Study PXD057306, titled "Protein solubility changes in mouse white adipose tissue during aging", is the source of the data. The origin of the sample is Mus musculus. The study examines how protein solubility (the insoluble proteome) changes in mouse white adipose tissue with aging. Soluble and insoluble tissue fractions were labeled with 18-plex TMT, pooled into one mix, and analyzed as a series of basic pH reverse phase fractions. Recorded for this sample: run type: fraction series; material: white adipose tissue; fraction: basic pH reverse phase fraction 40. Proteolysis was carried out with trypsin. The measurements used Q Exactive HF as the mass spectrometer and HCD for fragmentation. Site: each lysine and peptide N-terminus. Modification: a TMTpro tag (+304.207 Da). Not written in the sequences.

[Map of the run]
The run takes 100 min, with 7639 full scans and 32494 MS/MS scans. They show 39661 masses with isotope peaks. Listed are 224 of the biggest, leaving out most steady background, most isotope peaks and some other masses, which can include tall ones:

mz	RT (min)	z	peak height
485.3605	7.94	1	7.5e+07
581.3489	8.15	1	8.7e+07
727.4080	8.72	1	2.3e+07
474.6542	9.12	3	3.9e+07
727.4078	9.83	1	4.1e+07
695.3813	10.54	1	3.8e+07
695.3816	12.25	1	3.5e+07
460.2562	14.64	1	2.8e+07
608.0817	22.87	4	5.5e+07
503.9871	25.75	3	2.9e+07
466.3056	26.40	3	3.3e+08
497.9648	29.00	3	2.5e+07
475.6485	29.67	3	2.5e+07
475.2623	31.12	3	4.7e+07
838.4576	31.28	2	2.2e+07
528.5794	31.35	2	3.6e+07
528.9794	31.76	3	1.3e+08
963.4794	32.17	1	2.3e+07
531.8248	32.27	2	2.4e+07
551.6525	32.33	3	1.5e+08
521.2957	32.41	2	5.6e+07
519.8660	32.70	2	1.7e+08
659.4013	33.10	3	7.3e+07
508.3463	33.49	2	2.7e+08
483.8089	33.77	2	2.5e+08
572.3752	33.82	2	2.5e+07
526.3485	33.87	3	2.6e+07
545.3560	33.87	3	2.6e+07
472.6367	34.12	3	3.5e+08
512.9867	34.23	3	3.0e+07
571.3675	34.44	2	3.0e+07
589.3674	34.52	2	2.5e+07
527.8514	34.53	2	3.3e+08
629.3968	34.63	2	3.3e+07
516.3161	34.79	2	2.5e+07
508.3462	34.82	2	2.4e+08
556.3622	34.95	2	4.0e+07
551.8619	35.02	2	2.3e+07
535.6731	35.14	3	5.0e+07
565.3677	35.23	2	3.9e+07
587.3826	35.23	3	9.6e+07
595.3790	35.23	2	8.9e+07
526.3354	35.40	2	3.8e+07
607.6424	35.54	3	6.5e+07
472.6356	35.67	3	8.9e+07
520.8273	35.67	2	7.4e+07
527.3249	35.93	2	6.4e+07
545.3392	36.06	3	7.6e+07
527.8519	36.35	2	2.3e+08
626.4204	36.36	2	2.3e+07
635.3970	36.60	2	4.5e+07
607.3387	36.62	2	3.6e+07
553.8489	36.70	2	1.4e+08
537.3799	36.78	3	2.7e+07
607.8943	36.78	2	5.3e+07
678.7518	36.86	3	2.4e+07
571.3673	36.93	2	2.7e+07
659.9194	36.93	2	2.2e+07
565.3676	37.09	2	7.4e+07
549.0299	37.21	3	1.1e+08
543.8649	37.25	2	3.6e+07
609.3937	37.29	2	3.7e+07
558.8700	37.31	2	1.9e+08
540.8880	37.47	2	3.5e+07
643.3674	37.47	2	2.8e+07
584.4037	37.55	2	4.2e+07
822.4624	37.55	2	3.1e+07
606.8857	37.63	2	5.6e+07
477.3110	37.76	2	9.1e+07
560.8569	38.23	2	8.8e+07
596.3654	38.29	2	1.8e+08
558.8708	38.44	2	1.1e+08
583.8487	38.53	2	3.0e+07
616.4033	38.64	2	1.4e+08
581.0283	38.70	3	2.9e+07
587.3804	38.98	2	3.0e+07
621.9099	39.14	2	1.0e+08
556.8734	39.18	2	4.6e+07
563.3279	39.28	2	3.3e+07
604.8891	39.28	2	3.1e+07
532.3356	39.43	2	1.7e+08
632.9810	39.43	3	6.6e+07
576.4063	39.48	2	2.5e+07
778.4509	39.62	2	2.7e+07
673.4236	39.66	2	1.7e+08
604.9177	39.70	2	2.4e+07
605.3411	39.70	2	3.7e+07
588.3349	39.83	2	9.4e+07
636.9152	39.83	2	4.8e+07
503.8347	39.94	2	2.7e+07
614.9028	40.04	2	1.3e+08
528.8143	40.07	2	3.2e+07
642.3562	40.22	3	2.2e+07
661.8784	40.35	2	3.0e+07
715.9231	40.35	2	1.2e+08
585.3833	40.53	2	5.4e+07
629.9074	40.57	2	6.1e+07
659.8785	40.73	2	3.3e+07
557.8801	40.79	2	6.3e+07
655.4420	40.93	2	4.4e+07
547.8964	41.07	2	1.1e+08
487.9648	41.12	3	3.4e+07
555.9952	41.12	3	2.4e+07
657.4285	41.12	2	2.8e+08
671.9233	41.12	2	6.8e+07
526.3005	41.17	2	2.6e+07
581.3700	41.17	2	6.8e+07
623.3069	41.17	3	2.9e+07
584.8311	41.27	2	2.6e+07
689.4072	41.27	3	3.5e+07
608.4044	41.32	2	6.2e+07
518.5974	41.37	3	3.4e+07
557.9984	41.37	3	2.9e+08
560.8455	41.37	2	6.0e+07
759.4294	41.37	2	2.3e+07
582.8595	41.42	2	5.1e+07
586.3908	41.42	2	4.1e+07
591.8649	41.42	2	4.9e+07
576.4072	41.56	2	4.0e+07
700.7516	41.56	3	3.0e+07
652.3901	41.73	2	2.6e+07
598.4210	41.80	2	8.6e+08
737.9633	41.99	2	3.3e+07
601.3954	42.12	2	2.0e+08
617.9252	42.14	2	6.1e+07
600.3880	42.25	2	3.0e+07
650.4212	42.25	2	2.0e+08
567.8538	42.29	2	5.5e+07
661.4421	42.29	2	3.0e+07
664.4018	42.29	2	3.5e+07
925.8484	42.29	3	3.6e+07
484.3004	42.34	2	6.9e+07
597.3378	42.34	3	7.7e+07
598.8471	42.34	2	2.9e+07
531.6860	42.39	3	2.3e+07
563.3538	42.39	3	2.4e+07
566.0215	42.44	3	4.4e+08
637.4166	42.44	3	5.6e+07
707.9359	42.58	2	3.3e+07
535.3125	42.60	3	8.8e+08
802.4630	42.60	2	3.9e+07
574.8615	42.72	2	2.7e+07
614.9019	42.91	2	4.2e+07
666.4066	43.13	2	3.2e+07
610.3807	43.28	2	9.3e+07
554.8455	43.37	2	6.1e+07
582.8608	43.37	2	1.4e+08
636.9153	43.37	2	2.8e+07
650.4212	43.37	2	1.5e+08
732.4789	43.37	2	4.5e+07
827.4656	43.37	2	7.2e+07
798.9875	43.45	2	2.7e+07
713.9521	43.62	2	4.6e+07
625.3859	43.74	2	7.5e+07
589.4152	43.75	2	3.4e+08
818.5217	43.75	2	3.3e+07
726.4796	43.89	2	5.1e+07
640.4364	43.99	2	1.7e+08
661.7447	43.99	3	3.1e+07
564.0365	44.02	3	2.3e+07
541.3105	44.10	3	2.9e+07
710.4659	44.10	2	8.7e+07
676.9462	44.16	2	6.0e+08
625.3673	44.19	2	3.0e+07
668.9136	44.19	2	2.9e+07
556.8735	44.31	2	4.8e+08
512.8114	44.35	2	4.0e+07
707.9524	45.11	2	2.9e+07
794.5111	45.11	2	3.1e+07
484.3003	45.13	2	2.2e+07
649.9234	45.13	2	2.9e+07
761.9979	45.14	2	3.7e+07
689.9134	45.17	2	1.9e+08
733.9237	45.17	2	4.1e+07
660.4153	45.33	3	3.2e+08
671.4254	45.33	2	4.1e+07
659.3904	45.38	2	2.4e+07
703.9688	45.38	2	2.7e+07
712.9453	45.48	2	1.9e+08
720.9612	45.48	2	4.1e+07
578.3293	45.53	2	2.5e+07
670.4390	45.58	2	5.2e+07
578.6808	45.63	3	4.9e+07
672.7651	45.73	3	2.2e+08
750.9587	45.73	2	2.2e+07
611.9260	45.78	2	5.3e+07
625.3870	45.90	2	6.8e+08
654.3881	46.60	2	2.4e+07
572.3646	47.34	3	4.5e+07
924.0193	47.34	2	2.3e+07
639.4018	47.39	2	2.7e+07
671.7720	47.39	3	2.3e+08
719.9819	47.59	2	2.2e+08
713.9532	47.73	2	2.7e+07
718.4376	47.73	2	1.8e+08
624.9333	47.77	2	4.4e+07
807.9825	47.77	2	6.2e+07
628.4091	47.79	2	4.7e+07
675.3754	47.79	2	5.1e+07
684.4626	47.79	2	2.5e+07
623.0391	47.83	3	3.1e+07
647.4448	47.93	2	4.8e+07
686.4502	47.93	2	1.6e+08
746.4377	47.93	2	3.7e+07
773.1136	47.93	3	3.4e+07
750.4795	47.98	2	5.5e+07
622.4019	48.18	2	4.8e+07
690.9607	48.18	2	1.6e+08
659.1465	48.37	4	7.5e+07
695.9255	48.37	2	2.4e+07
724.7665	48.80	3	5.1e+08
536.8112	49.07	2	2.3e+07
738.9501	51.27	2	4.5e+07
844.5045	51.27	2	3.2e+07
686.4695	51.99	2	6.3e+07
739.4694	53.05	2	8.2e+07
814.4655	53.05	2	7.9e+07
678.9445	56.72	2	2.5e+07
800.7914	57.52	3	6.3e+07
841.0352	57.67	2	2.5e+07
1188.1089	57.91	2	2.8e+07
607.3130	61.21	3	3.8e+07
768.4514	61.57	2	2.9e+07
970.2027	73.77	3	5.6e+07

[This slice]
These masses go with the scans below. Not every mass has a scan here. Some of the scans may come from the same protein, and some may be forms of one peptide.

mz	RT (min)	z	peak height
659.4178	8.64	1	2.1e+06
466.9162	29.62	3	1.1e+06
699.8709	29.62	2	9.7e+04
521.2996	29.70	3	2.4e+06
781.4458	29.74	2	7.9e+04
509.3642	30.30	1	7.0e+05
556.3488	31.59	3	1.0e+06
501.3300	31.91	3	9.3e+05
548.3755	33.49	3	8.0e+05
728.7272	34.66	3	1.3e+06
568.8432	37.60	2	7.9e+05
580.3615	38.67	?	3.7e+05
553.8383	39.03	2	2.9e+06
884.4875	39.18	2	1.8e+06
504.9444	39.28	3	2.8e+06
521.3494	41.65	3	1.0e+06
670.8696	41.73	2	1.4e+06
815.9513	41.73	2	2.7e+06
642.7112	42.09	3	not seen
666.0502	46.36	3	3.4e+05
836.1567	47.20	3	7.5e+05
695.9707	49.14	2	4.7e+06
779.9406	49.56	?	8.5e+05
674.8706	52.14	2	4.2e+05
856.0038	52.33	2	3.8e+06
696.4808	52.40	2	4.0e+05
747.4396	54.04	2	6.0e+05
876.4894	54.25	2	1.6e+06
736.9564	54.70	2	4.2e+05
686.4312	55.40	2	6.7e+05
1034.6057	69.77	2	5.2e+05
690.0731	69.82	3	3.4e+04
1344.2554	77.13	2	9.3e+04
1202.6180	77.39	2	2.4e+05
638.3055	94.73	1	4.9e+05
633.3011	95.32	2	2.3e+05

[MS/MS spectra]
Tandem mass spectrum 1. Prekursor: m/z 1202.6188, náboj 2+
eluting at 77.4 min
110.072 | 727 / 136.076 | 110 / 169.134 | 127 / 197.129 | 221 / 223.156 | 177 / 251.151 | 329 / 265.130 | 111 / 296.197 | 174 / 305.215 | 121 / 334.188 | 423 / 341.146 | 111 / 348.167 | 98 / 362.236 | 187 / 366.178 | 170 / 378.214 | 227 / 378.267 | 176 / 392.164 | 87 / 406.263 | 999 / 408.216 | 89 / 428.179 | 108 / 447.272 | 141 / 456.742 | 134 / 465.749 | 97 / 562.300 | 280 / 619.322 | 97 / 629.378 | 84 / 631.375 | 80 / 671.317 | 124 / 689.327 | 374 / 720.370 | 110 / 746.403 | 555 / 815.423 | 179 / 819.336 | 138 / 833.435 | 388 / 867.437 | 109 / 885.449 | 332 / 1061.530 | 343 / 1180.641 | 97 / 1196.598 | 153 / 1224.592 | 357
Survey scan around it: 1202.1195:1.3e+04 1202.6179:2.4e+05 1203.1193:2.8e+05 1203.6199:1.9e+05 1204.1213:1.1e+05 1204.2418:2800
Proposed peptide: TPQDSPMYPVVPVHLDGTF
Confidence in the match: 90%
Source protein: Eosinophil cationic protein 1 (Ear1, P97426) (or a close relative)
Identified fragments: 406.263 b1+ | 110.072 H immonium | 746.403 b4+ | 334.188 int PVH | 833.435 b5+ | 689.327 y6+ | 1224.592 b8+ | 1061.530 b7+ | 885.449 y8+ | 251.151 int HL | 562.300 int PVHLD | 197.129 int PV | 815.423 b5-H2O+ | 223.156 int HL-CO | 378.267 a1+ | 296.197 int PVV | 366.178 int HLD | 1196.598 a8+ | 447.272 int PVHL | 169.134 int PV-CO | 671.317 y6-H2O+ | 305.215 cleaved tag | 341.146 int PQD | 136.076 Y immonium | 867.437 y8-H2O+ | 428.179 int PQDS | 619.322 int PVHLDG | 1180.641 y11+ | 392.164 int PMY | 629.378 int PVVPVH | 631.375 b3+

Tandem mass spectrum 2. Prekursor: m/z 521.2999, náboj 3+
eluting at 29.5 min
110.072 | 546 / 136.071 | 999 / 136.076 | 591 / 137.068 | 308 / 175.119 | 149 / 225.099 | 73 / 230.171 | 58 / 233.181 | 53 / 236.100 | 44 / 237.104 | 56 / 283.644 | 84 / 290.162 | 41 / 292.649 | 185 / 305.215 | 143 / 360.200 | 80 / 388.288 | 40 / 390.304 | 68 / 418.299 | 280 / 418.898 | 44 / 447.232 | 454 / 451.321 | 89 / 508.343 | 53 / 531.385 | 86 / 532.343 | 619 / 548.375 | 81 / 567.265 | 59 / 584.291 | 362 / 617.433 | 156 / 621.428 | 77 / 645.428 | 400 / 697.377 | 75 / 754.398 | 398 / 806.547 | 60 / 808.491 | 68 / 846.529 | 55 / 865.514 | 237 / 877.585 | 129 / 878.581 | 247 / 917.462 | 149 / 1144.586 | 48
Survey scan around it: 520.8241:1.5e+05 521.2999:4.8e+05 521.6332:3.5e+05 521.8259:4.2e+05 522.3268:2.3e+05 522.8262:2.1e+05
Proposed peptide: LNLYGIHSGQR
Confidence in the match: 99%
Source protein: Tenascin XB (Tnxb, A0A5F8MPH8)
Identified fragments: 532.343 b2+ | 136.076 Y immonium | 110.072 H immonium | 447.232 y4+ | 645.428 b3+ | 754.398 y7+ | 584.291 y5+ | 418.299 b1+ | 865.514 b5+ | 292.649 y5++ | 617.433 a3+ | 175.119 y1+ | 917.462 y8+ | 305.215 cleaved tag | 283.644 y5-H2O++ | 360.200 y3+ | 697.377 y6+ | 225.099 int HS | 390.304 a1+ | 808.491 b4+ | 567.265 y5-NH3+ | 1144.586 y10+

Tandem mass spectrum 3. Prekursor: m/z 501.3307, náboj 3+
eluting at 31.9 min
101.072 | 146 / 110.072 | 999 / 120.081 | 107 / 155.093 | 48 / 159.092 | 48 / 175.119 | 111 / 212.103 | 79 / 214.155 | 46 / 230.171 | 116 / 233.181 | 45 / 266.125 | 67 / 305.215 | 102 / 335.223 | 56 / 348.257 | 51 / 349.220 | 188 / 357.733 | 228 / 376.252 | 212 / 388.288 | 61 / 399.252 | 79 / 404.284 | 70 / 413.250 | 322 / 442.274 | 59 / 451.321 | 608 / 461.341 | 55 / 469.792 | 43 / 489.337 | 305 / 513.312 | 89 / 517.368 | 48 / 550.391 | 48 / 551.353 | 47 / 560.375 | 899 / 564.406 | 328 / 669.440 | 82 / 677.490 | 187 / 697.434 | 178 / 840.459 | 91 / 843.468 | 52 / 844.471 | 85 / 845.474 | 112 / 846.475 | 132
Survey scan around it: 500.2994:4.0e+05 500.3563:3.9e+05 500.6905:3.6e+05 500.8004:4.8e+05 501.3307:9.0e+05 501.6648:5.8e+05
Proposed peptide: AIAHQLIK
Confidence in the match: 99%
Source protein: NAD-capped RNA hydrolase NUDT12 (Nudt12, Q9DCN1)
Identified fragments: 110.072 H immonium | 560.375 b3+ | 451.321 y1+ | 564.406 y2+ | 413.250 b5++ | 489.337 b2+ | 376.252 b1+ | 349.220 b4++ | 677.490 y3+ | 697.434 b4+ | 101.072 Q immonium | 305.215 cleaved tag | 669.440 a4+ | 266.125 int HQ | 461.341 a2+ | 348.257 a1+ | 469.792 b6++

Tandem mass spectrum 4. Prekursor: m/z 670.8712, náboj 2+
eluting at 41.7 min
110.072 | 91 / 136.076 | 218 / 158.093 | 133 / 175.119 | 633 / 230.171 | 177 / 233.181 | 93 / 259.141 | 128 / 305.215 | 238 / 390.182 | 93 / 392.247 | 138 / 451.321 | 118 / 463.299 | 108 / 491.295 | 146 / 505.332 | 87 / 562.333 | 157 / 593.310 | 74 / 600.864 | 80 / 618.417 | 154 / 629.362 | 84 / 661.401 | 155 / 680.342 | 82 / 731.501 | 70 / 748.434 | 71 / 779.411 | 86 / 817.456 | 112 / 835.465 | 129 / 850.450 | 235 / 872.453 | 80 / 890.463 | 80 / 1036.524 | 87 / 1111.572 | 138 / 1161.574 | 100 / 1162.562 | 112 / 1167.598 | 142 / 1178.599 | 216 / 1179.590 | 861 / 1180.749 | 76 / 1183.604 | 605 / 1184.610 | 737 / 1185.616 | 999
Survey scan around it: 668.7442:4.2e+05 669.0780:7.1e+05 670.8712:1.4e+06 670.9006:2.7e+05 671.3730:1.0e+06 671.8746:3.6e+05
Proposed peptide: WAVSSVMTR
Confidence in the match: 99%
Source protein: Actin-histidine N-methyltransferase (Setd3, Q91WC0)
Identified fragments: 175.119 y1+ | 305.215 cleaved tag | 850.450 y8+ | 562.333 b2+ | 661.401 b3+ | 491.295 b1+ | 158.093 y1-NH3+ | 835.465 b5+ | 259.141 y2-NH3+ | 817.456 b5-H2O+ | 463.299 a1+ | 390.182 y3-NH3+ | 779.411 y7+ | 680.342 y6+ | 593.310 y5+ | 748.434 b4+

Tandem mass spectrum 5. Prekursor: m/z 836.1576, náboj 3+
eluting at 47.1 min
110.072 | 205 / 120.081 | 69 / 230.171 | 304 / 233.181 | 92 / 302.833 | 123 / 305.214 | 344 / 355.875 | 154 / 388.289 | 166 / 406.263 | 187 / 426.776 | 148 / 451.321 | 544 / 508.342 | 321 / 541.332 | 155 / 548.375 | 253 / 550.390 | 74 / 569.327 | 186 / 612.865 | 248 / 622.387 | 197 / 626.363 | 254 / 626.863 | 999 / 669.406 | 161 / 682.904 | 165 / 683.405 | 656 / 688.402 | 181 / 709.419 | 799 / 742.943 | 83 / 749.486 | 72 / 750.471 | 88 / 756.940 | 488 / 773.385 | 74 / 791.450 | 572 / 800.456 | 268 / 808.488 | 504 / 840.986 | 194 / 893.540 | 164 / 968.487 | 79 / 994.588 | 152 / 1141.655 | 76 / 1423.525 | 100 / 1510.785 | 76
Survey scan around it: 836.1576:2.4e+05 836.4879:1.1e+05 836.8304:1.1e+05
Proposed peptide: KDNTGQIFSVVSNGK
Confidence in the match: 99%
Source protein: Thrombospondin-1 (Thbs1, P35441)
Identified fragments: 626.863 b6++ | 709.419 y4+ | 683.405 b7++ | 451.321 y1+ | 808.488 y5+ | 756.940 b8++ | 305.214 cleaved tag | 508.342 y2+ | 800.456 b9++ | 622.387 y3+ | 840.986 b10-H2O++ | 682.904 y10-H2O++ | 994.588 y7+ | 426.776 b2++ | 1141.655 y8+ | 120.081 F immonium

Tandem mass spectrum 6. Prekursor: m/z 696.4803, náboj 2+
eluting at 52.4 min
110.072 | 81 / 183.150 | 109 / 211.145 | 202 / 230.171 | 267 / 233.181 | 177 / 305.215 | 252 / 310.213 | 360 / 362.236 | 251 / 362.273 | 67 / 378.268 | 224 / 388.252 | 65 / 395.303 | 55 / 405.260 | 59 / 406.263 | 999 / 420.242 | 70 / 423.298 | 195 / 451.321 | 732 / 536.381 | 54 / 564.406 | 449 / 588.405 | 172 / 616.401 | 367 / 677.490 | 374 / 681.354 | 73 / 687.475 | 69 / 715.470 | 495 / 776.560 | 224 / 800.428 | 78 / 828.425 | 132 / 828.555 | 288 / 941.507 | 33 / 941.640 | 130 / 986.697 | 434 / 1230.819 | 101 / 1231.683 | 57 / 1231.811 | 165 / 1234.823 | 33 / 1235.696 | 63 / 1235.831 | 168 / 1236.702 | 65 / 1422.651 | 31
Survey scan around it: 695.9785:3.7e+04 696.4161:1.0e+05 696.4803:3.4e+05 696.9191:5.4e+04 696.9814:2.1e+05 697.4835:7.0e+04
Proposed peptide: TPIVIIK
Confidence in the match: 95%
Source protein: Scinderin (Scin, Q60604)
Identified fragments: 406.263 b1+ | 451.321 y1+ | 715.470 b4+ | 564.406 y2+ | 986.697 y6+ | 677.490 y3+ | 616.401 b3+ | 310.213 int PIV | 828.555 b5+ | 305.215 cleaved tag | 378.268 a1+ | 776.560 y4+ | 211.145 int PI | 423.298 int PIVI | 588.405 a3+ | 941.640 b6+ | 183.150 int PI-CO | 687.475 precursor-H2O++ | 536.381 int PIVII

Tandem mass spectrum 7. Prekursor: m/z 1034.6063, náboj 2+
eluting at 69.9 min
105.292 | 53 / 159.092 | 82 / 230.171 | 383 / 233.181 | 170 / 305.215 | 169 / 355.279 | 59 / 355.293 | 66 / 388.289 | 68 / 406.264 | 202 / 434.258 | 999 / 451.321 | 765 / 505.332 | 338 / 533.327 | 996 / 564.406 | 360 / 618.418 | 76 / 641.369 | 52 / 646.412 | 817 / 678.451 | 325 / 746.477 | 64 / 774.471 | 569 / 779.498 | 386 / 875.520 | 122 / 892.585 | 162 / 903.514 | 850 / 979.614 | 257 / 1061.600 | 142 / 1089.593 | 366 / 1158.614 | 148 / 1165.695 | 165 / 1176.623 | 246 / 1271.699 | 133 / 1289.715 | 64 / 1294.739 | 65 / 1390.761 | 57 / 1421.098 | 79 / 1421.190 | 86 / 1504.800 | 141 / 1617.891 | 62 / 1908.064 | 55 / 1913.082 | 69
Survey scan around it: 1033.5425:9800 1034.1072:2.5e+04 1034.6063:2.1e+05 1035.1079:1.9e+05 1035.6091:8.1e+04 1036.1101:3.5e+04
Proposed peptide: EVIQEWSLTNIK
Confidence in the match: 99%
Source protein: Talin-1 (Tln1, P26039)
Identified fragments: 434.258 b1+ | 533.327 b2+ | 903.514 b5+ | 646.412 b3+ | 451.321 y1+ | 774.471 b4+ | 779.498 y4+ | 1089.593 b6+ | 564.406 y2+ | 505.332 a2+ | 678.451 y3+ | 979.614 y6+ | 1176.623 b7+ | 406.264 a1+ | 305.215 cleaved tag | 1165.695 y7+ | 892.585 y5+ | 1158.614 b7-H2O+ | 1061.600 a6+ | 1504.800 b10+ | 1271.699 b8-H2O+ | 875.520 a5+ | 159.092 W immonium | 618.418 a3+ | 1294.739 y8+ | 746.477 a4+ | 1289.715 b8+ | 1617.891 b11+ | 1390.761 b9+

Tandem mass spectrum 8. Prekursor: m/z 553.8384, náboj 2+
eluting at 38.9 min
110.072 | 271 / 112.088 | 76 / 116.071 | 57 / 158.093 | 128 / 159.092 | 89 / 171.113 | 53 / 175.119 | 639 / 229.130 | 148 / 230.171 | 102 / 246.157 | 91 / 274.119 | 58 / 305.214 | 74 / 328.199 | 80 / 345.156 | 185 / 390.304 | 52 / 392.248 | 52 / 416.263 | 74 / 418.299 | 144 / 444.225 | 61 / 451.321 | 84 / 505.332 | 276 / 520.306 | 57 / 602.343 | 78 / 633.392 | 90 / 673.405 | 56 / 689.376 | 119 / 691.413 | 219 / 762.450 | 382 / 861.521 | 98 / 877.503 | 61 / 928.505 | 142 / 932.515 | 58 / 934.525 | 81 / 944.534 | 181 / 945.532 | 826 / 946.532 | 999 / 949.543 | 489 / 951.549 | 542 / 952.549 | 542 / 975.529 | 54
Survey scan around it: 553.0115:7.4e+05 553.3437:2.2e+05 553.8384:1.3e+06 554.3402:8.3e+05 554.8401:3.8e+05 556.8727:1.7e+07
Proposed peptide: LSWAVAR
Confidence in the match: 99%
Source protein: Tenascin XB (Tnxb, A0A5F8MPH8)
Identified fragments: 175.119 y1+ | 762.450 b4+ | 505.332 b2+ | 691.413 b3+ | 345.156 int SWA | 229.130 y2-NH3+ | 418.299 b1+ | 158.093 y1-NH3+ | 689.376 y6+ | 861.521 b5+ | 246.157 y2+ | 159.092 W immonium | 328.199 y3-NH3+ | 602.343 y5+ | 112.088 R-NH3 immonium | 305.214 cleaved tag | 416.263 y4+ | 444.225 int SWAV | 673.405 b3-H2O+ | 390.304 a1+

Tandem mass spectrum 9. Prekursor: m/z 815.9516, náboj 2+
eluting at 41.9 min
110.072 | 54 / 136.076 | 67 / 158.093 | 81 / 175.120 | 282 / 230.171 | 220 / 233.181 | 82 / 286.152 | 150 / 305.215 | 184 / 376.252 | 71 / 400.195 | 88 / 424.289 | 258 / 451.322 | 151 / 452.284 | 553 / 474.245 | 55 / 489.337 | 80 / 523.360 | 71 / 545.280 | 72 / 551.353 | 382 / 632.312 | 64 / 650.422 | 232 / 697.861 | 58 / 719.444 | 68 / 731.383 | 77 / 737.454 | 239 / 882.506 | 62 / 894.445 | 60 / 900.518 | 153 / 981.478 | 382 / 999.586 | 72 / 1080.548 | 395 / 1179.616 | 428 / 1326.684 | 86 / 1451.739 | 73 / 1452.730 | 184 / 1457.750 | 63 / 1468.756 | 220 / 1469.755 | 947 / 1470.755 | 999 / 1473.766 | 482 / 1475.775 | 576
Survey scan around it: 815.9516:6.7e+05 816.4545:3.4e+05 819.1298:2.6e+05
Proposed peptide: FVVSYVSAGNQR
Confidence in the match: 99%
Source protein: Tenascin XB (Tnxb, A0A5F8MPH8)
Identified fragments: 452.284 b1+ | 1179.616 y11+ | 1080.548 y10+ | 981.478 y9+ | 551.353 b2+ | 175.120 y1+ | 424.289 a1+ | 737.454 b4+ | 650.422 b3+ | 305.215 cleaved tag | 900.518 b5+ | 286.152 y2-NH3+ | 400.195 y3-NH3+ | 158.093 y1-NH3+ | 731.383 y7+ | 545.280 y5+ | 999.586 b6+ | 523.360 a2+ | 719.444 b4-H2O+ | 136.076 Y immonium | 632.312 y6+ | 882.506 b5-H2O+ | 894.445 y8+ | 474.245 y4+

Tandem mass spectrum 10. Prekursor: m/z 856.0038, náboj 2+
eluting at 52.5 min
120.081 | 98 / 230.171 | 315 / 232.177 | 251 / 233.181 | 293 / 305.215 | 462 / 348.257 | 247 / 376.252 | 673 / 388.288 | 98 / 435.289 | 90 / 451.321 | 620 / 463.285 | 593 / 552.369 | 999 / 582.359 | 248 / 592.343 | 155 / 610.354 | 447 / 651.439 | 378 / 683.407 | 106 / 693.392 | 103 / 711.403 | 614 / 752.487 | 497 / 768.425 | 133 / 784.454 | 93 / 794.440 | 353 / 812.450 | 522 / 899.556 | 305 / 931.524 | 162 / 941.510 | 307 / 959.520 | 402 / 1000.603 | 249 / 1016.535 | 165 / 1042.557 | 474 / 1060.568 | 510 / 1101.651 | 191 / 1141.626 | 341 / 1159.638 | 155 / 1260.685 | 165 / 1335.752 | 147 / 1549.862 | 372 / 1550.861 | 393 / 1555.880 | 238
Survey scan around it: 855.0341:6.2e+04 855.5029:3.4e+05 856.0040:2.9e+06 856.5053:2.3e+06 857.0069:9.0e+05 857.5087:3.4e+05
Proposed peptide: ASFTTFTVTK
Confidence in the match: 99%
Source protein: Caveolin-1 (Cav1, P49817)
Identified fragments: 552.369 y2+ | 376.252 b1+ | 451.321 y1+ | 711.403 b4+ | 463.285 b2+ | 812.450 b5+ | 1060.568 b7+ | 752.487 y4+ | 1042.557 b7-H2O+ | 305.215 cleaved tag | 610.354 b3+ | 959.520 b6+ | 651.439 y3+ | 794.440 b5-H2O+ | 1141.626 b8-H2O+ | 941.510 b6-H2O+ | 899.556 y5+ | 1000.603 y6+ | 582.359 a3+ | 348.257 a1+ | 1101.651 y7+ | 1260.685 b9+ | 931.524 a6+ | 1159.638 b8+ | 592.343 b3-H2O+ | 1335.752 y9+ | 683.407 a4+ | 693.392 b4-H2O+ | 120.081 F immonium | 784.454 a5+ | 435.289 a2+

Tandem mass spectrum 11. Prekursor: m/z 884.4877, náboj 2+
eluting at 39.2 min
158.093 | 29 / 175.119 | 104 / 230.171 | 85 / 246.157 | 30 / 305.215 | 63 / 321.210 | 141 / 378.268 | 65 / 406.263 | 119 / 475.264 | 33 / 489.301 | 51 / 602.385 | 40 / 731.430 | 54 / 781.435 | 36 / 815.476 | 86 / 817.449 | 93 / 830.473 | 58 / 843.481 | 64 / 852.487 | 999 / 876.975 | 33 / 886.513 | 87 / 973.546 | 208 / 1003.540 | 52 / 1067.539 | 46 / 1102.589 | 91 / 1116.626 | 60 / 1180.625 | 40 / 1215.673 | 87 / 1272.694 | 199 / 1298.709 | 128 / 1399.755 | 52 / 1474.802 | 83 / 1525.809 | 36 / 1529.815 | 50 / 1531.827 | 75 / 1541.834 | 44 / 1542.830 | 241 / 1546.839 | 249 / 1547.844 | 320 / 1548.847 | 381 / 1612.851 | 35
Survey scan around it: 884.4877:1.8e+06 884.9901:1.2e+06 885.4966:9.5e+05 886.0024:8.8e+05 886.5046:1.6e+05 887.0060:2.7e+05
Proposed peptide: TM(+15.99)LESAGGLIQTAR
Confidence in the match: 99%
Source protein: Talin-1 (Tln1, P26039)
Identified fragments: 852.487 precursor-CH4SO++ | 973.546 y10+ | 1298.709 y13-CH4SO+ | 406.263 b1+ | 175.119 y1+ | 1102.589 y11+ | 1215.673 y12+ | 886.513 y9+ | 815.476 y8+ | 378.268 a1+ | 305.215 cleaved tag | 1116.626 b9-CH4SO+ | 731.430 b4-CH4SO+ | 1003.540 b8-CH4SO+ | 489.301 b2-CH4SO+ | 1067.539 b8+ | 1180.625 b9+ | 602.385 b3-CH4SO+ | 475.264 y4+ | 246.157 y2+ | 158.093 y1-NH3+

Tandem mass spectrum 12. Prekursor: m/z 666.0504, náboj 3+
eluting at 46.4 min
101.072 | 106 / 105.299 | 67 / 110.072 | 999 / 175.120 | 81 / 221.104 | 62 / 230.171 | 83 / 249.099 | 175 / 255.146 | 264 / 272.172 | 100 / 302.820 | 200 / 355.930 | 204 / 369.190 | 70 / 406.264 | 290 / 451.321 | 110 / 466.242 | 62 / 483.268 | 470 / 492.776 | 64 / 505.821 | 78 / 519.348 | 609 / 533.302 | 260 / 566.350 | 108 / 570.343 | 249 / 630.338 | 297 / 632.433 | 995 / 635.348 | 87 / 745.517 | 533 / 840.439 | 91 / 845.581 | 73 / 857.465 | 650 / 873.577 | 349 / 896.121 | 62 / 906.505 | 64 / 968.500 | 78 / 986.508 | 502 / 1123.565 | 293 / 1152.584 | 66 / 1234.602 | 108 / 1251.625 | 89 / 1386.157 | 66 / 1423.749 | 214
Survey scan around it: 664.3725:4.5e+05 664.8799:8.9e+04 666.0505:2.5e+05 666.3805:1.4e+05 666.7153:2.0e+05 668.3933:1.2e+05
Proposed peptide: TIIIQHENIFPNPR
Confidence in the match: 99%
Source protein: SLIT-ROBO Rho GTPase-activating protein 2 (Srgap2, Q91Z67)
Identified fragments: 110.072 H immonium | 632.433 b3+ | 857.465 y7+ | 519.348 b2+ | 745.517 b4+ | 986.508 y8+ | 483.268 y4+ | 873.577 b5+ | 630.338 y5+ | 1123.565 y9+ | 406.264 b1+ | 255.146 y2-NH3+ | 570.343 b7++ | 1234.602 y10-NH3+ | 101.072 Q immonium | 272.172 y2+ | 840.439 y7-NH3+ | 1251.625 y10+ | 175.120 y1+ | 505.821 b6++ | 968.500 y8-H2O+ | 845.581 a5+ | 369.190 y3-NH3+ | 466.242 y4-NH3+

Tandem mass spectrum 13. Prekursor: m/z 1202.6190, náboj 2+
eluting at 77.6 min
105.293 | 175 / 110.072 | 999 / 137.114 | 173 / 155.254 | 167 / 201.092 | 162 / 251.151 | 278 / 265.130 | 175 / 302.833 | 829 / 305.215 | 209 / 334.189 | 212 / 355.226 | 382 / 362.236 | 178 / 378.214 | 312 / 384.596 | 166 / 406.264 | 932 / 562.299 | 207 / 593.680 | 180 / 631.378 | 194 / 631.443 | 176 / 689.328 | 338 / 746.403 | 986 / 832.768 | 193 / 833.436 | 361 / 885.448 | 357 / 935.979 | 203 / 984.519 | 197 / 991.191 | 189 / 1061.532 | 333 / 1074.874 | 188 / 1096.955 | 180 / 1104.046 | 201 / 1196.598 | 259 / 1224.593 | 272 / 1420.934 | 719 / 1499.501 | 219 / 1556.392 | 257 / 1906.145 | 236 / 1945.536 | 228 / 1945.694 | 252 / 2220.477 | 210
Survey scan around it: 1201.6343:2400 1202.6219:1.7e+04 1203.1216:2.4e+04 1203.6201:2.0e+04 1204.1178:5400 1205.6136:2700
The same precursor as scan 1 and at about the same time. The peaks in common include scan 1's b1+, b3+, b4+, b5+, b7+, b8+, y6+ and y8+.
Proposed peptide: TPQDSPMYPVVPVHLDGTF
Confidence in the match: 99%
Source protein: Eosinophil cationic protein 1 (Ear1, P97426) (or a close relative)
Identified fragments: 110.072 H immonium | 746.403 b4+ | 406.264 b1+ | 833.436 b5+ | 885.448 y8+ | 689.328 y6+ | 1061.532 b7+ | 1224.593 b8+ | 1196.598 a8+ | 334.189 int PVH | 305.215 cleaved tag | 562.299 int PVHLD | 984.519 y9+ | 631.378 b3+

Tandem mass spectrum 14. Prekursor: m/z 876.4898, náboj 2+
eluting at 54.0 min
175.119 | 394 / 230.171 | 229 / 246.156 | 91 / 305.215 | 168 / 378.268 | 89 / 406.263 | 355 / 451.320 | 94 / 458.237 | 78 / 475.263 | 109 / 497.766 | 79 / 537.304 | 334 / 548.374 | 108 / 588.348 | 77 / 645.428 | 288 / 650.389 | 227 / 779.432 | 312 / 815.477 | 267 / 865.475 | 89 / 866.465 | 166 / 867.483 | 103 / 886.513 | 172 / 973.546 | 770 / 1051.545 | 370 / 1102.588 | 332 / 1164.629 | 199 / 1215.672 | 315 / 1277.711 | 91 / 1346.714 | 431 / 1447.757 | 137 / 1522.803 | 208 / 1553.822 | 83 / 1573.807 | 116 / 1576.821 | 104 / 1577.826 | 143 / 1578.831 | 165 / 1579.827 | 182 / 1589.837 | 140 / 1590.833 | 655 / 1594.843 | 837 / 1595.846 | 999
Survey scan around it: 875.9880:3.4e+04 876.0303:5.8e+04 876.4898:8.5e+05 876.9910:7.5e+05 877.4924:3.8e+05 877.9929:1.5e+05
Against scan 11, the neutral mass is about 16.00 Da lighter. Shared peaks include that scan's y1+, y2+, y4+, y8+, y9+, y10+, y11+ and y12+. Shifted by that mass: scan 11's b8+ to 1051.545, b9+ to 1164.629.
Proposed peptide: TMLESAGGLIQTAR
Confidence in the match: 99%
Source protein: Talin-1 (Tln1, P26039)
Identified fragments: 973.546 y10+ | 1346.714 y13+ | 175.119 y1+ | 1051.545 b8+ | 406.263 b1+ | 537.304 b2+ | 1102.588 y11+ | 1215.672 y12+ | 779.432 b4+ | 815.477 y8+ | 650.389 b3+ | 1164.629 b9+ | 886.513 y9+ | 305.215 cleaved tag | 866.465 b5+ | 475.263 y4+ | 867.483 precursor-H2O++ | 246.156 y2+ | 1277.711 b10+ | 378.268 a1+ | 458.237 y4-NH3+ | 588.348 y5+

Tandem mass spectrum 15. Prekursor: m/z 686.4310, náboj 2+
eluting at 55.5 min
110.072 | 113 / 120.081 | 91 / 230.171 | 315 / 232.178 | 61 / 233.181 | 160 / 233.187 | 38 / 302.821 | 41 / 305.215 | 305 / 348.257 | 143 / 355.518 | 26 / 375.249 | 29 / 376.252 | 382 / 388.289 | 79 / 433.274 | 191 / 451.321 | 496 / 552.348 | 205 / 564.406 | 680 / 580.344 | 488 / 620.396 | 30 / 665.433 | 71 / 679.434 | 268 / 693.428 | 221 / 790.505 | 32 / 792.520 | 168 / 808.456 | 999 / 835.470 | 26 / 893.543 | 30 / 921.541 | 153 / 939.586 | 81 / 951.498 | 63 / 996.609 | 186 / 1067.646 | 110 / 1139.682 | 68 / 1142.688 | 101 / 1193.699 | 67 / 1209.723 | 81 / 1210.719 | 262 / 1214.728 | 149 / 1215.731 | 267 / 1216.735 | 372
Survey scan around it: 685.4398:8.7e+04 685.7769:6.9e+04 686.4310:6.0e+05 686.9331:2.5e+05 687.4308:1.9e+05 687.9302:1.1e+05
Proposed peptide: AGFLDLK
Confidence in the match: 99%
Source protein: Talin-1 (Tln1, P26039)
Identified fragments: 808.456 b5+ | 564.406 y2+ | 451.321 y1+ | 580.344 b3+ | 376.252 b1+ | 305.215 cleaved tag | 679.434 y3+ | 693.428 b4+ | 552.348 a3+ | 433.274 b2+ | 996.609 y6+ | 792.520 y4+ | 921.541 b6+ | 348.257 a1+ | 120.081 F immonium | 939.586 y5+ | 665.433 a4+ | 893.543 a6+

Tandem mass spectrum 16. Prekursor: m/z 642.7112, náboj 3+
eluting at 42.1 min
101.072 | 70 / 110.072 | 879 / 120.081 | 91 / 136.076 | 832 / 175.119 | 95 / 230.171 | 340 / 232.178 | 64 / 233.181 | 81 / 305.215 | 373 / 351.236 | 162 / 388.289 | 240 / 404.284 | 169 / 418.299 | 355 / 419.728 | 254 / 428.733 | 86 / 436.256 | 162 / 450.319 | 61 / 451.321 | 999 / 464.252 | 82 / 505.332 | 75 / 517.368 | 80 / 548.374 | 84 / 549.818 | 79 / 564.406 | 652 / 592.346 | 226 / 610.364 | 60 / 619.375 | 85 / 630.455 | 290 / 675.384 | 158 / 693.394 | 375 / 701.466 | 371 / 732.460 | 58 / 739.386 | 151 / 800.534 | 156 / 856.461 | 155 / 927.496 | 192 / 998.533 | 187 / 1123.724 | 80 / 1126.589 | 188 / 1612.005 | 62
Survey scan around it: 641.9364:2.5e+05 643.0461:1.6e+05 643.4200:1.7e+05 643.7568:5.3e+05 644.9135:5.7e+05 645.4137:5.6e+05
Proposed peptide: MGVTYAAQVHLK
Confidence in the match: 99%
Source protein: Sarcosine dehydrogenase, mitochondrial (Sardh, Q99LB7)
Identified fragments: 451.321 y1+ | 110.072 H immonium | 136.076 Y immonium | 564.406 y2+ | 693.394 b4+ | 305.215 cleaved tag | 701.466 y3+ | 592.346 b3+ | 927.496 b6+ | 1126.589 b8+ | 998.533 b7+ | 351.236 y3++ | 436.256 b1+ | 675.384 b4-H2O+ | 800.534 y4+ | 856.461 b5+ | 101.072 Q immonium

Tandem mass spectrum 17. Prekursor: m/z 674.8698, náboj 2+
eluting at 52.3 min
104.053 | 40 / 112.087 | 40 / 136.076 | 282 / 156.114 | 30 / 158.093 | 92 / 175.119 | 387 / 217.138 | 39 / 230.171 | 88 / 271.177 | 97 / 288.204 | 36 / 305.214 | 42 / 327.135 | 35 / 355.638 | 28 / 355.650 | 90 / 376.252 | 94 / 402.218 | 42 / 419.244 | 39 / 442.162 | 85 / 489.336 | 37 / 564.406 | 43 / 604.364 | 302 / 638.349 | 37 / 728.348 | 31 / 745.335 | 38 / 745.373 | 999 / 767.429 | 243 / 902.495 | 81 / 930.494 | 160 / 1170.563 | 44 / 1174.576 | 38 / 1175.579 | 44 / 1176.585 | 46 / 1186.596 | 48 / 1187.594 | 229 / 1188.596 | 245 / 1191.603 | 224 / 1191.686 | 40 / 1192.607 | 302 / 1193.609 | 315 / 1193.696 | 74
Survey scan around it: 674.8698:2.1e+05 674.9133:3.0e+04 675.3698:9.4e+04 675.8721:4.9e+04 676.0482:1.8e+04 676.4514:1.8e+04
Proposed peptide: ALDYYMLR
Confidence in the match: 99%
Source protein: Talin-1 (Tln1, P26039)
Identified fragments: 745.373 y5+ | 175.119 y1+ | 604.364 b3+ | 136.076 Y immonium | 767.429 b4+ | 930.494 b5+ | 271.177 y2-NH3+ | 376.252 b1+ | 158.093 y1-NH3+ | 442.162 int DYY | 902.495 a5+ | 305.214 cleaved tag | 402.218 y3-NH3+ | 104.053 M immonium | 112.087 R-NH3 immonium | 419.244 y3+ | 489.336 b2+ | 288.204 y2+ | 327.135 int YY | 728.348 y5-NH3+

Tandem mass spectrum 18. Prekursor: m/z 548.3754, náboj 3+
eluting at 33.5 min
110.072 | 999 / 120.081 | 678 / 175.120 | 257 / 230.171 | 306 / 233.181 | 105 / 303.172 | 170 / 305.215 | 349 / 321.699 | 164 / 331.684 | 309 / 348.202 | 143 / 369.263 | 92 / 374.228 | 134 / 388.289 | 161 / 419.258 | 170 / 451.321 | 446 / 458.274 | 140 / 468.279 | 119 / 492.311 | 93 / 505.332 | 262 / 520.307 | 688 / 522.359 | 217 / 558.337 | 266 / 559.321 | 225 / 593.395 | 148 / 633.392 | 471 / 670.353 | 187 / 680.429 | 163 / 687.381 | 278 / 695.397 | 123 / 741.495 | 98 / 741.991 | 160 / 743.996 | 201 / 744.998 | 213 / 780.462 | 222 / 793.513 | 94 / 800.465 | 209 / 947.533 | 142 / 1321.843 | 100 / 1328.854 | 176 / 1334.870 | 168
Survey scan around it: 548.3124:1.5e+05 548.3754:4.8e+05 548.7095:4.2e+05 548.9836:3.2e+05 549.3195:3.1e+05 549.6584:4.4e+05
Proposed peptide: KLLSAAK
Confidence in the match: 90%
Source protein: Talin-1 (Tln1, P26039)
Identified fragments: 451.321 y1+ | 305.215 cleaved tag | 505.332 y2-NH3+ | 522.359 y2+ | 680.429 y4+ | 593.395 y3+ | 793.513 y5+ | 369.263 b1++

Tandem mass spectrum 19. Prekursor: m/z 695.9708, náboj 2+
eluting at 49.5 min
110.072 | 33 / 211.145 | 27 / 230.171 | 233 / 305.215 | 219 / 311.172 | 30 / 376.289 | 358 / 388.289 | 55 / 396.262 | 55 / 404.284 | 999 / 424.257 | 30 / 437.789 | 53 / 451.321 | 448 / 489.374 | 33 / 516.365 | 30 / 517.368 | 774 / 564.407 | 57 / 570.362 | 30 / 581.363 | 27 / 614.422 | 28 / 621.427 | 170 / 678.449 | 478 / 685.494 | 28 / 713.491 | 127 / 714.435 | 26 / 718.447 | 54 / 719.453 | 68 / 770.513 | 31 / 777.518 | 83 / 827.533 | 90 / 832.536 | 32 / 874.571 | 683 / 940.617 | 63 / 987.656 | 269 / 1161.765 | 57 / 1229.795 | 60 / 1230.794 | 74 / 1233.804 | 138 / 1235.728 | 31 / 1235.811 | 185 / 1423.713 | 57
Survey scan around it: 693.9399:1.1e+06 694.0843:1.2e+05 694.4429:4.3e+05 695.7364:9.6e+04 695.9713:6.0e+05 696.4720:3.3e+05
Proposed peptide: VLPVGGIK
Confidence in the match: 99%
Source protein: Lon protease homolog, mitochondrial (Lonp1, Q8CGK3) (or a close relative)
Identified fragments: 404.284 b1+ | 517.368 b2+ | 874.571 y6+ | 678.449 y4+ | 451.321 y1+ | 376.289 a1+ | 987.656 y7+ | 305.215 cleaved tag | 621.427 y3+ | 713.491 b4+ | 827.533 b6+ | 777.518 y5+ | 940.617 b7+ | 564.407 y2+ | 437.789 y6++ | 489.374 a2+ | 770.513 b5+ | 424.257 int PVGGI | 311.172 int PVGG | 614.422 b3+ | 685.494 a4+ | 211.145 int LP

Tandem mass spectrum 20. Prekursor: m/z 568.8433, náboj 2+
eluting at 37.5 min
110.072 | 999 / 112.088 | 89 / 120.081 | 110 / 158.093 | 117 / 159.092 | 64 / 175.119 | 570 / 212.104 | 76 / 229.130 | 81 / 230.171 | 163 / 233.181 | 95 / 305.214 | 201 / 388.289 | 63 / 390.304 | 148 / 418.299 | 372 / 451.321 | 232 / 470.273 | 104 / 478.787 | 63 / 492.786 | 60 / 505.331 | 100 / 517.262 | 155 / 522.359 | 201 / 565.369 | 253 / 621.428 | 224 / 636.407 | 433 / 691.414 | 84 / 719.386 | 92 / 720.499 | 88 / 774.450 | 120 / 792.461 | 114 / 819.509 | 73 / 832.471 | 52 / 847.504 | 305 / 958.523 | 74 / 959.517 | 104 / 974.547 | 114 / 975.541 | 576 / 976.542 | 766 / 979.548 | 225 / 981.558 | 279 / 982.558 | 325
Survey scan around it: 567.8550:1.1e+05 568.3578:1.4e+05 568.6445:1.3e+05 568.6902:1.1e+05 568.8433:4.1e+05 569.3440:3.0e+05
Proposed peptide: LSWTVAR
Confidence in the match: 98%
Source protein: Tenascin XB (Tnxb, A0A5F8MPH8)
Identified fragments: 175.119 y1+ | 418.299 b1+ | 305.214 cleaved tag | 390.304 a1+ | 774.450 b4-H2O+ | 158.093 y1-NH3+ | 792.461 b4+ | 505.331 b2+ | 719.386 y6+ | 112.088 R-NH3 immonium | 691.414 b3+ | 229.130 y2-NH3+ | 159.092 W immonium

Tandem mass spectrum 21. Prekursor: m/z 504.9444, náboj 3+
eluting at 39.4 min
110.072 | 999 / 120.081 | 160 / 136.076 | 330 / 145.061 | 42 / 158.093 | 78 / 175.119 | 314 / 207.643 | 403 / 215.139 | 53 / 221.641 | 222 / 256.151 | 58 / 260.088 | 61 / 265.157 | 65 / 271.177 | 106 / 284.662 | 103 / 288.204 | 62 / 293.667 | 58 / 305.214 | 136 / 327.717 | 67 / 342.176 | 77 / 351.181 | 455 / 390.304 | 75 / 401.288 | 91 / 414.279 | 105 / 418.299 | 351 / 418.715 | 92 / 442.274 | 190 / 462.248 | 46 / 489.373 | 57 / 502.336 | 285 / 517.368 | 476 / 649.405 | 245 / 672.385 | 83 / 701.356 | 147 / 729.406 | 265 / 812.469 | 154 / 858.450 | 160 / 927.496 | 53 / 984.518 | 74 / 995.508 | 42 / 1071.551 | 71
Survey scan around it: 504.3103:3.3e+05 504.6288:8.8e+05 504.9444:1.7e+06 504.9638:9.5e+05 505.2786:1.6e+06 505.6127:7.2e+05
Proposed peptide: HSGDYFTLLR
Confidence in the match: 99%
Source protein: Ubiquitin carboxyl-terminal hydrolase 9X (Usp9x, P70398)
Identified fragments: 110.072 H immonium | 351.181 b4++ | 136.076 Y immonium | 175.119 y1+ | 502.336 y4+ | 649.405 y5+ | 221.641 b1++ | 442.274 b1+ | 120.081 F immonium | 812.469 y6+ | 701.356 b4+ | 305.214 cleaved tag | 271.177 y2-NH3+ | 414.279 a1+ | 284.662 b3-H2O++ | 401.288 y3+ | 158.093 y1-NH3+ | 342.176 b4-H2O++ | 984.518 y8+ | 1071.551 y9+ | 265.157 b2++ | 288.204 y2+ | 260.088 int SGD | 256.151 b2-H2O++ | 293.667 b3++ | 215.139 int TL | 927.496 y7+ | 145.061 int SG
Likely also present: LVHEGPLTWR/3 at m/z 504.63, with 462.248 y3+ | 517.368 b2+ | 672.385 y5+ | 729.406 y6+ | 858.450 y7+ | 995.508 y8+

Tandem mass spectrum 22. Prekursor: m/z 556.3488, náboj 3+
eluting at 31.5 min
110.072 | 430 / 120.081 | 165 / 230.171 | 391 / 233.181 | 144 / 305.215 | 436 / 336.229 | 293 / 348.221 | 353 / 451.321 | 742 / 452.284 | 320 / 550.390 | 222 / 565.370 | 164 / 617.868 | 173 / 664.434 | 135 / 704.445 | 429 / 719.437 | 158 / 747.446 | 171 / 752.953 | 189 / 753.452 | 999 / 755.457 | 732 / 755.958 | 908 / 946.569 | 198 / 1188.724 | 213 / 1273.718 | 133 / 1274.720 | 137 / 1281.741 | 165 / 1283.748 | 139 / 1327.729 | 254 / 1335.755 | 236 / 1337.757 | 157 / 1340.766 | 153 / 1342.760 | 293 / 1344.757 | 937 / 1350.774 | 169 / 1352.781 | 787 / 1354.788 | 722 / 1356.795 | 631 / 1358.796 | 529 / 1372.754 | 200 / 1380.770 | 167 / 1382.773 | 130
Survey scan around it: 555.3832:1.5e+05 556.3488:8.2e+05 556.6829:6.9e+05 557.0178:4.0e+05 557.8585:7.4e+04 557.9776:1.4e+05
Proposed peptide: FLRPNANVK
Confidence in the match: 99%
Source protein: ABI family member 3 binding protein (Abi3bp, A0A338P6S8)
Identified fragments: 451.321 y1+ | 305.215 cleaved tag | 704.445 b3-NH3+ | 452.284 b1+ | 550.390 y2+ | 946.569 y6+ | 120.081 F immonium | 565.370 b2+ | 664.434 y3+

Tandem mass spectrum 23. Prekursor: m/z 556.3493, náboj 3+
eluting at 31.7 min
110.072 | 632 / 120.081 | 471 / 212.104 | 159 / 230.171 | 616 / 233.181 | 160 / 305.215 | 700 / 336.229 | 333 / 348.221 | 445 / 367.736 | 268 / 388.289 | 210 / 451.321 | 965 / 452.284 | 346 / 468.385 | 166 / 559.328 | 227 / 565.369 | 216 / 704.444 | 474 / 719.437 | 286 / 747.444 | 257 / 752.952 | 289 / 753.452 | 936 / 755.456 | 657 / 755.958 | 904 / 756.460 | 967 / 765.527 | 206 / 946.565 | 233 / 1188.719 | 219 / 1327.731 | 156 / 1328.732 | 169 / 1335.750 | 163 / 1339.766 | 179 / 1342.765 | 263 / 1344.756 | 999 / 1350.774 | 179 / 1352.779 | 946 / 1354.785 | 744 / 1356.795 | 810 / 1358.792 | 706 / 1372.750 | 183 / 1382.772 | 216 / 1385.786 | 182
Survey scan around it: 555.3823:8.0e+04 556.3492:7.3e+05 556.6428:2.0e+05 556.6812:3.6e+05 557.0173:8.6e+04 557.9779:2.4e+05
Same precursor as scan 22 and at about the same time. The peaks in common include that scan's b1+, b2+, y1+ and y6+.
Proposed peptide: FLRPNANVK
Confidence in the match: 99%
Source protein: ABI family member 3 binding protein (Abi3bp, A0A338P6S8)
Identified fragments: 451.321 y1+ | 305.215 cleaved tag | 704.444 b3-NH3+ | 120.081 F immonium | 452.284 b1+ | 946.565 y6+ | 559.328 b7++ | 565.369 b2+

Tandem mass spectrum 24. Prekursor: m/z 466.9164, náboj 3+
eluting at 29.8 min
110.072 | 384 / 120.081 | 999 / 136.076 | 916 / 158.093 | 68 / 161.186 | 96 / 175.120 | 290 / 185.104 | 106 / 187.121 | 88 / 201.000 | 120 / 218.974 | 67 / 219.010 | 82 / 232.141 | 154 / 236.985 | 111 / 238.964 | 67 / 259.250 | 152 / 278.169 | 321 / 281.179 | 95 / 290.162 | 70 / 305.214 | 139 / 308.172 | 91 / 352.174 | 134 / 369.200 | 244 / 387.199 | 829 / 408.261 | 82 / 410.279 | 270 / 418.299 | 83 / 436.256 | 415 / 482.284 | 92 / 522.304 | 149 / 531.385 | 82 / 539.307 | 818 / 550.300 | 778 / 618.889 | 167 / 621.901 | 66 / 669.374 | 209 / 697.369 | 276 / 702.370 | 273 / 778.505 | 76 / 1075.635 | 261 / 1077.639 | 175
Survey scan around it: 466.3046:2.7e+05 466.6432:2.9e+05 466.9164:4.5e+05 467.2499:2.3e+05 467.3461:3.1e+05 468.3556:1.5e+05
Proposed peptide: MNFYGLHGR
Confidence in the match: 99%
Source protein: Tenascin XB (Tnxb, A0A5F8MPH8)
Identified fragments: 120.081 F immonium | 136.076 Y immonium | 539.307 y5+ | 550.300 b2+ | 436.256 b1+ | 110.072 H immonium | 175.120 y1+ | 697.369 b3+ | 702.370 y6+ | 369.200 y3+ | 669.374 a3+ | 232.141 y2+ | 522.304 a2+ | 305.214 cleaved tag | 352.174 y3-NH3+ | 185.104 y3++ | 482.284 y4+ | 308.172 int GLH | 408.261 a1+ | 158.093 y1-NH3+

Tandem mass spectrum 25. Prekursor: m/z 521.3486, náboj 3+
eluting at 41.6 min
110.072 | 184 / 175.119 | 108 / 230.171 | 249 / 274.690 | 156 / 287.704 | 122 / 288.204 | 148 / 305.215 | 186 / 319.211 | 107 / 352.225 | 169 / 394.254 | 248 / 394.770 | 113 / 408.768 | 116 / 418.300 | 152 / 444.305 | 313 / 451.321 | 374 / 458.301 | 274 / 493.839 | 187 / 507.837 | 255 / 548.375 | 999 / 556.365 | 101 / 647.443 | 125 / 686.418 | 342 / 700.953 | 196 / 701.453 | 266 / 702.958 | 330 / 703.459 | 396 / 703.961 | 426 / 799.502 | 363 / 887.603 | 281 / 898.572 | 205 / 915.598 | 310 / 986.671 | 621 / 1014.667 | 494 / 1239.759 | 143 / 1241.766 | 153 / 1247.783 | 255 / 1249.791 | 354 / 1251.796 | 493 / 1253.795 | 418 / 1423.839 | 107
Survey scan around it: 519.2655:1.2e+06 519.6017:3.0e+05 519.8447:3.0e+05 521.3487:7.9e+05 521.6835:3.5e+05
Proposed peptide: LRELVVPK
Confidence in the match: 99%
Source protein: Lon protease homolog, mitochondrial (Lonp1, Q8CGK3)
Identified fragments: 548.375 y2+ | 986.671 a6+ | 1014.667 b6+ | 451.321 y1+ | 799.502 b4-NH3+ | 686.418 b3-NH3+ | 915.598 b5+ | 887.603 a5+ | 458.301 b5++ | 507.837 b6++ | 898.572 b5-NH3+ | 305.215 cleaved tag | 352.225 b3++ | 274.690 y2++ | 418.300 b1+ | 647.443 y3+ | 287.704 b2++ | 408.768 b4++ | 556.365 b7++

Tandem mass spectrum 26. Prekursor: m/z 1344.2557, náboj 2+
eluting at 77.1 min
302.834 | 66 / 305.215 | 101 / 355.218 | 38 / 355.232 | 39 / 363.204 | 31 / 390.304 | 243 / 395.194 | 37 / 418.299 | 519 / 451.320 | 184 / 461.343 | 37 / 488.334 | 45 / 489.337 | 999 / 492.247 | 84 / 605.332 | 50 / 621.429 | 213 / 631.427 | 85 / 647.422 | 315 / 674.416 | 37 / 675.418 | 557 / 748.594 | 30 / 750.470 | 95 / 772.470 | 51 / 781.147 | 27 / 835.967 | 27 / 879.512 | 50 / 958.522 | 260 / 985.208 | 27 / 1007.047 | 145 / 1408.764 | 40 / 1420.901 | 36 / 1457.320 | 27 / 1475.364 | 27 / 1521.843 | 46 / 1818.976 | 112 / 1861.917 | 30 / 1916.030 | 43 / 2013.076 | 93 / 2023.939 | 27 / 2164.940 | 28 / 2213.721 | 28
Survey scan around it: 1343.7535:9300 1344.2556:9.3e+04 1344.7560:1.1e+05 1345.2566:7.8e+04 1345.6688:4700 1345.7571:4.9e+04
Proposed peptide: IAWPPPAELGGSGSALEEGIK
Confidence in the match: 99%
Source protein: LIM domain and actin-binding protein 1 (Lima1, Q9ERG0)
Identified fragments: 489.337 b2+ | 675.418 b3+ | 418.299 b1+ | 647.422 a3+ | 958.522 y17++ | 390.304 a1+ | 621.429 y3+ | 451.320 y1+ | 1007.047 y18++ | 1818.976 y16+ | 305.215 cleaved tag | 750.470 y4+ | 2013.076 y18+ | 492.247 int PPPAE | 772.470 b4+ | 879.512 y5+ | 605.332 int PPPAEL | 1521.843 y13+ | 1916.030 y17+ | 1408.764 y12+ | 461.343 a2+ | 395.194 int PPAE | 363.204 int PPPA

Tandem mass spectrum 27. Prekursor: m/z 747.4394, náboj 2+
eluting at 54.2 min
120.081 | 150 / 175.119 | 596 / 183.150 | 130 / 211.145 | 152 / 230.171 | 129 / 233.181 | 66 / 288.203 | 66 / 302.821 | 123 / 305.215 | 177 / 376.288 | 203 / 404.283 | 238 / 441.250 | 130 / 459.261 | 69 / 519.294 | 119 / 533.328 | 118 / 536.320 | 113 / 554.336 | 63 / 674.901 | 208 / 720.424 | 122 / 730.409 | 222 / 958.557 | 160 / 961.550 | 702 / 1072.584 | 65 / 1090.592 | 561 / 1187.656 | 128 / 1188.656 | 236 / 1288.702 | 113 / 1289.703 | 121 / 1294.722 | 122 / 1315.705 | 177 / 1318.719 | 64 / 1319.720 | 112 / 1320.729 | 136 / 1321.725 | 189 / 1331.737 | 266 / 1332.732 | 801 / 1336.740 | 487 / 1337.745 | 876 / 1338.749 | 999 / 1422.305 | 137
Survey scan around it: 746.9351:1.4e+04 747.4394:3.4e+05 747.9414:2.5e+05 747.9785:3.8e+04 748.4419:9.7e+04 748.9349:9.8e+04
Proposed peptide: VEGGTPLFTLR
Confidence in the match: 99%
Source protein: Dihydrolipoyllysine-residue succinyltransferase component of 2-oxoglutarate dehydrogenase complex, mitochondrial (Dlst, Q9D2G2)
Identified fragments: 961.550 y9+ | 175.119 y1+ | 1090.592 y10+ | 404.283 b1+ | 1188.656 b9-H2O+ | 730.409 b5-H2O+ | 376.288 a1+ | 305.215 cleaved tag | 958.557 b7+ | 120.081 F immonium | 519.294 y4-NH3+ | 533.328 b2+ | 536.320 y4+ | 459.261 int TPLF | 288.203 y2+ | 1072.584 y10-H2O+

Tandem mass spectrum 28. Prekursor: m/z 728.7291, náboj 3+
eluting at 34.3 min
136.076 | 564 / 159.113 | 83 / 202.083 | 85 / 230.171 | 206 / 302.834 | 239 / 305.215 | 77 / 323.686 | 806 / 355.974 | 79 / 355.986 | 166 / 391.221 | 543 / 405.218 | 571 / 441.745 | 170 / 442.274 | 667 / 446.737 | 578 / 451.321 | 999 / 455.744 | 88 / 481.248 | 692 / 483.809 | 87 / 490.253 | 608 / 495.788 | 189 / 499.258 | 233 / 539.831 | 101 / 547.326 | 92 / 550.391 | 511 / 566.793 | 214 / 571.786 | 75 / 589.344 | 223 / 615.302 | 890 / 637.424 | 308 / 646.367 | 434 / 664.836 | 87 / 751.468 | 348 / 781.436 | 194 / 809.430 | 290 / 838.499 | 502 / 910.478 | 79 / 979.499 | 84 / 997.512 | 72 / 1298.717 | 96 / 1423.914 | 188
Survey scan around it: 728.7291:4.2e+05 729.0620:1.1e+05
Proposed peptide: HFGYTSYSVSNSVK
Confidence in the match: 99%
Source protein: Cathepsin B (Ctsb, P10605)
Identified fragments: 451.321 y1+ | 615.302 b8-H2O++ | 323.686 b3++ | 442.274 b1+ | 490.253 b6-H2O++ | 446.737 b5-H2O++ | 405.218 b4++ | 136.076 Y immonium | 550.391 y2+ | 838.499 y5+ | 646.367 b3+ | 751.468 y4+ | 637.424 y3+ | 809.430 b4+ | 499.258 b6++ | 589.344 b2+ | 781.436 a4+ | 455.744 b5++ | 664.836 b9-H2O++ | 202.083 int SN | 979.499 b6-H2O+ | 910.478 b5+ | 305.215 cleaved tag | 571.786 b7-H2O++ | 997.512 b6+

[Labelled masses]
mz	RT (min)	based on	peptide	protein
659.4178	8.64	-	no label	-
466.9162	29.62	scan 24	MNFYGLHGR	Tnxb
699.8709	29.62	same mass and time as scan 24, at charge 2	MNFYGLHGR	Tnxb
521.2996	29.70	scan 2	LNLYGIHSGQR	Tnxb
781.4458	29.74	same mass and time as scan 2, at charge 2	LNLYGIHSGQR	Tnxb
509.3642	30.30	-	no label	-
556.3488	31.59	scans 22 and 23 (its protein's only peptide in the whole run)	FLRPNANVK	Abi3bp (rests on one peptide)
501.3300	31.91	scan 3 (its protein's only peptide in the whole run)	AIAHQLIK	Nudt12 (rests on one peptide)
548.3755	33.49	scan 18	KLLSAAK	Tln1
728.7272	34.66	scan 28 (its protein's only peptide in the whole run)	HFGYTSYSVSNSVK	Ctsb (rests on one peptide)
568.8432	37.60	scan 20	LSWTVAR	Tnxb
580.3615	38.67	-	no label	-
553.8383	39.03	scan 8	LSWAVAR	Tnxb
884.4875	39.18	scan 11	TM(+15.99)LESAGGLIQTAR	Tln1
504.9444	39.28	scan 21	HSGDYFTLLR	Usp9x
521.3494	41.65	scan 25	LRELVVPK	Lonp1
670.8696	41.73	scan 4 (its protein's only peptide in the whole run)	WAVSSVMTR	Setd3 (rests on one peptide)
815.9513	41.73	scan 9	FVVSYVSAGNQR	Tnxb
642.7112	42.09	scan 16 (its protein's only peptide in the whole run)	MGVTYAAQVHLK	Sardh (rests on one peptide)
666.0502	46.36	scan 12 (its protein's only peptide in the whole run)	TIIIQHENIFPNPR	Srgap2 (rests on one peptide)
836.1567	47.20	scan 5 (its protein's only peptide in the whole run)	KDNTGQIFSVVSNGK	Thbs1 (rests on one peptide)
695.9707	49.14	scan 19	VLPVGGIK	Lonp1 (or a close relative)
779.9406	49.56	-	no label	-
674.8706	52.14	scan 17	ALDYYMLR	Tln1
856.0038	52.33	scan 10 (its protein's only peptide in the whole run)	ASFTTFTVTK	Cav1 (rests on one peptide)
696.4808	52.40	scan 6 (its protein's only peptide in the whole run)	TPIVIIK	Scin (rests on one peptide)
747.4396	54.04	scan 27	VEGGTPLFTLR	Dlst
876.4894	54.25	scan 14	TMLESAGGLIQTAR	Tln1
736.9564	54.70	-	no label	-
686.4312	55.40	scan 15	AGFLDLK	Tln1
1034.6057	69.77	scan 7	EVIQEWSLTNIK	Tln1
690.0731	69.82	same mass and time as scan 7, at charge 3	EVIQEWSLTNIK	Tln1
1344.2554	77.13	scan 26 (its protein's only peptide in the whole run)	IAWPPPAELGGSGSALEEGIK	Lima1 (rests on one peptide)
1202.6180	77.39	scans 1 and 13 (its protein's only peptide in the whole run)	TPQDSPMYPVVPVHLDGTF	Ear1 (or a close relative) (rests on one peptide)
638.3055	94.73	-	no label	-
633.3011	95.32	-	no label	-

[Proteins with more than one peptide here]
- Scans 2, 8, 9, 20 and 24: 5 peptides of Tenascin XB (Tnxb, A0A5F8MPH8). These scans cover residues 857-868, 1502-1508, 1866-1874, 2375-2385 and 3686-3692 of its 4356 residues.
- Scans 7, 11, 14, 15, 17 and 18: 5 peptides of Talin-1 (Tln1, P26039). These scans cover residues 67-74, 257-263, 346-357, 855-861 and 1605-1618 of its 2541 residues.
- Scans 19 and 25: 2 peptides of Lon protease homolog, mitochondrial (Lonp1, Q8CGK3). These scans cover residues 414-421 and 878-885 of its 949 residues. 1 of the peptides could also come from a close relative.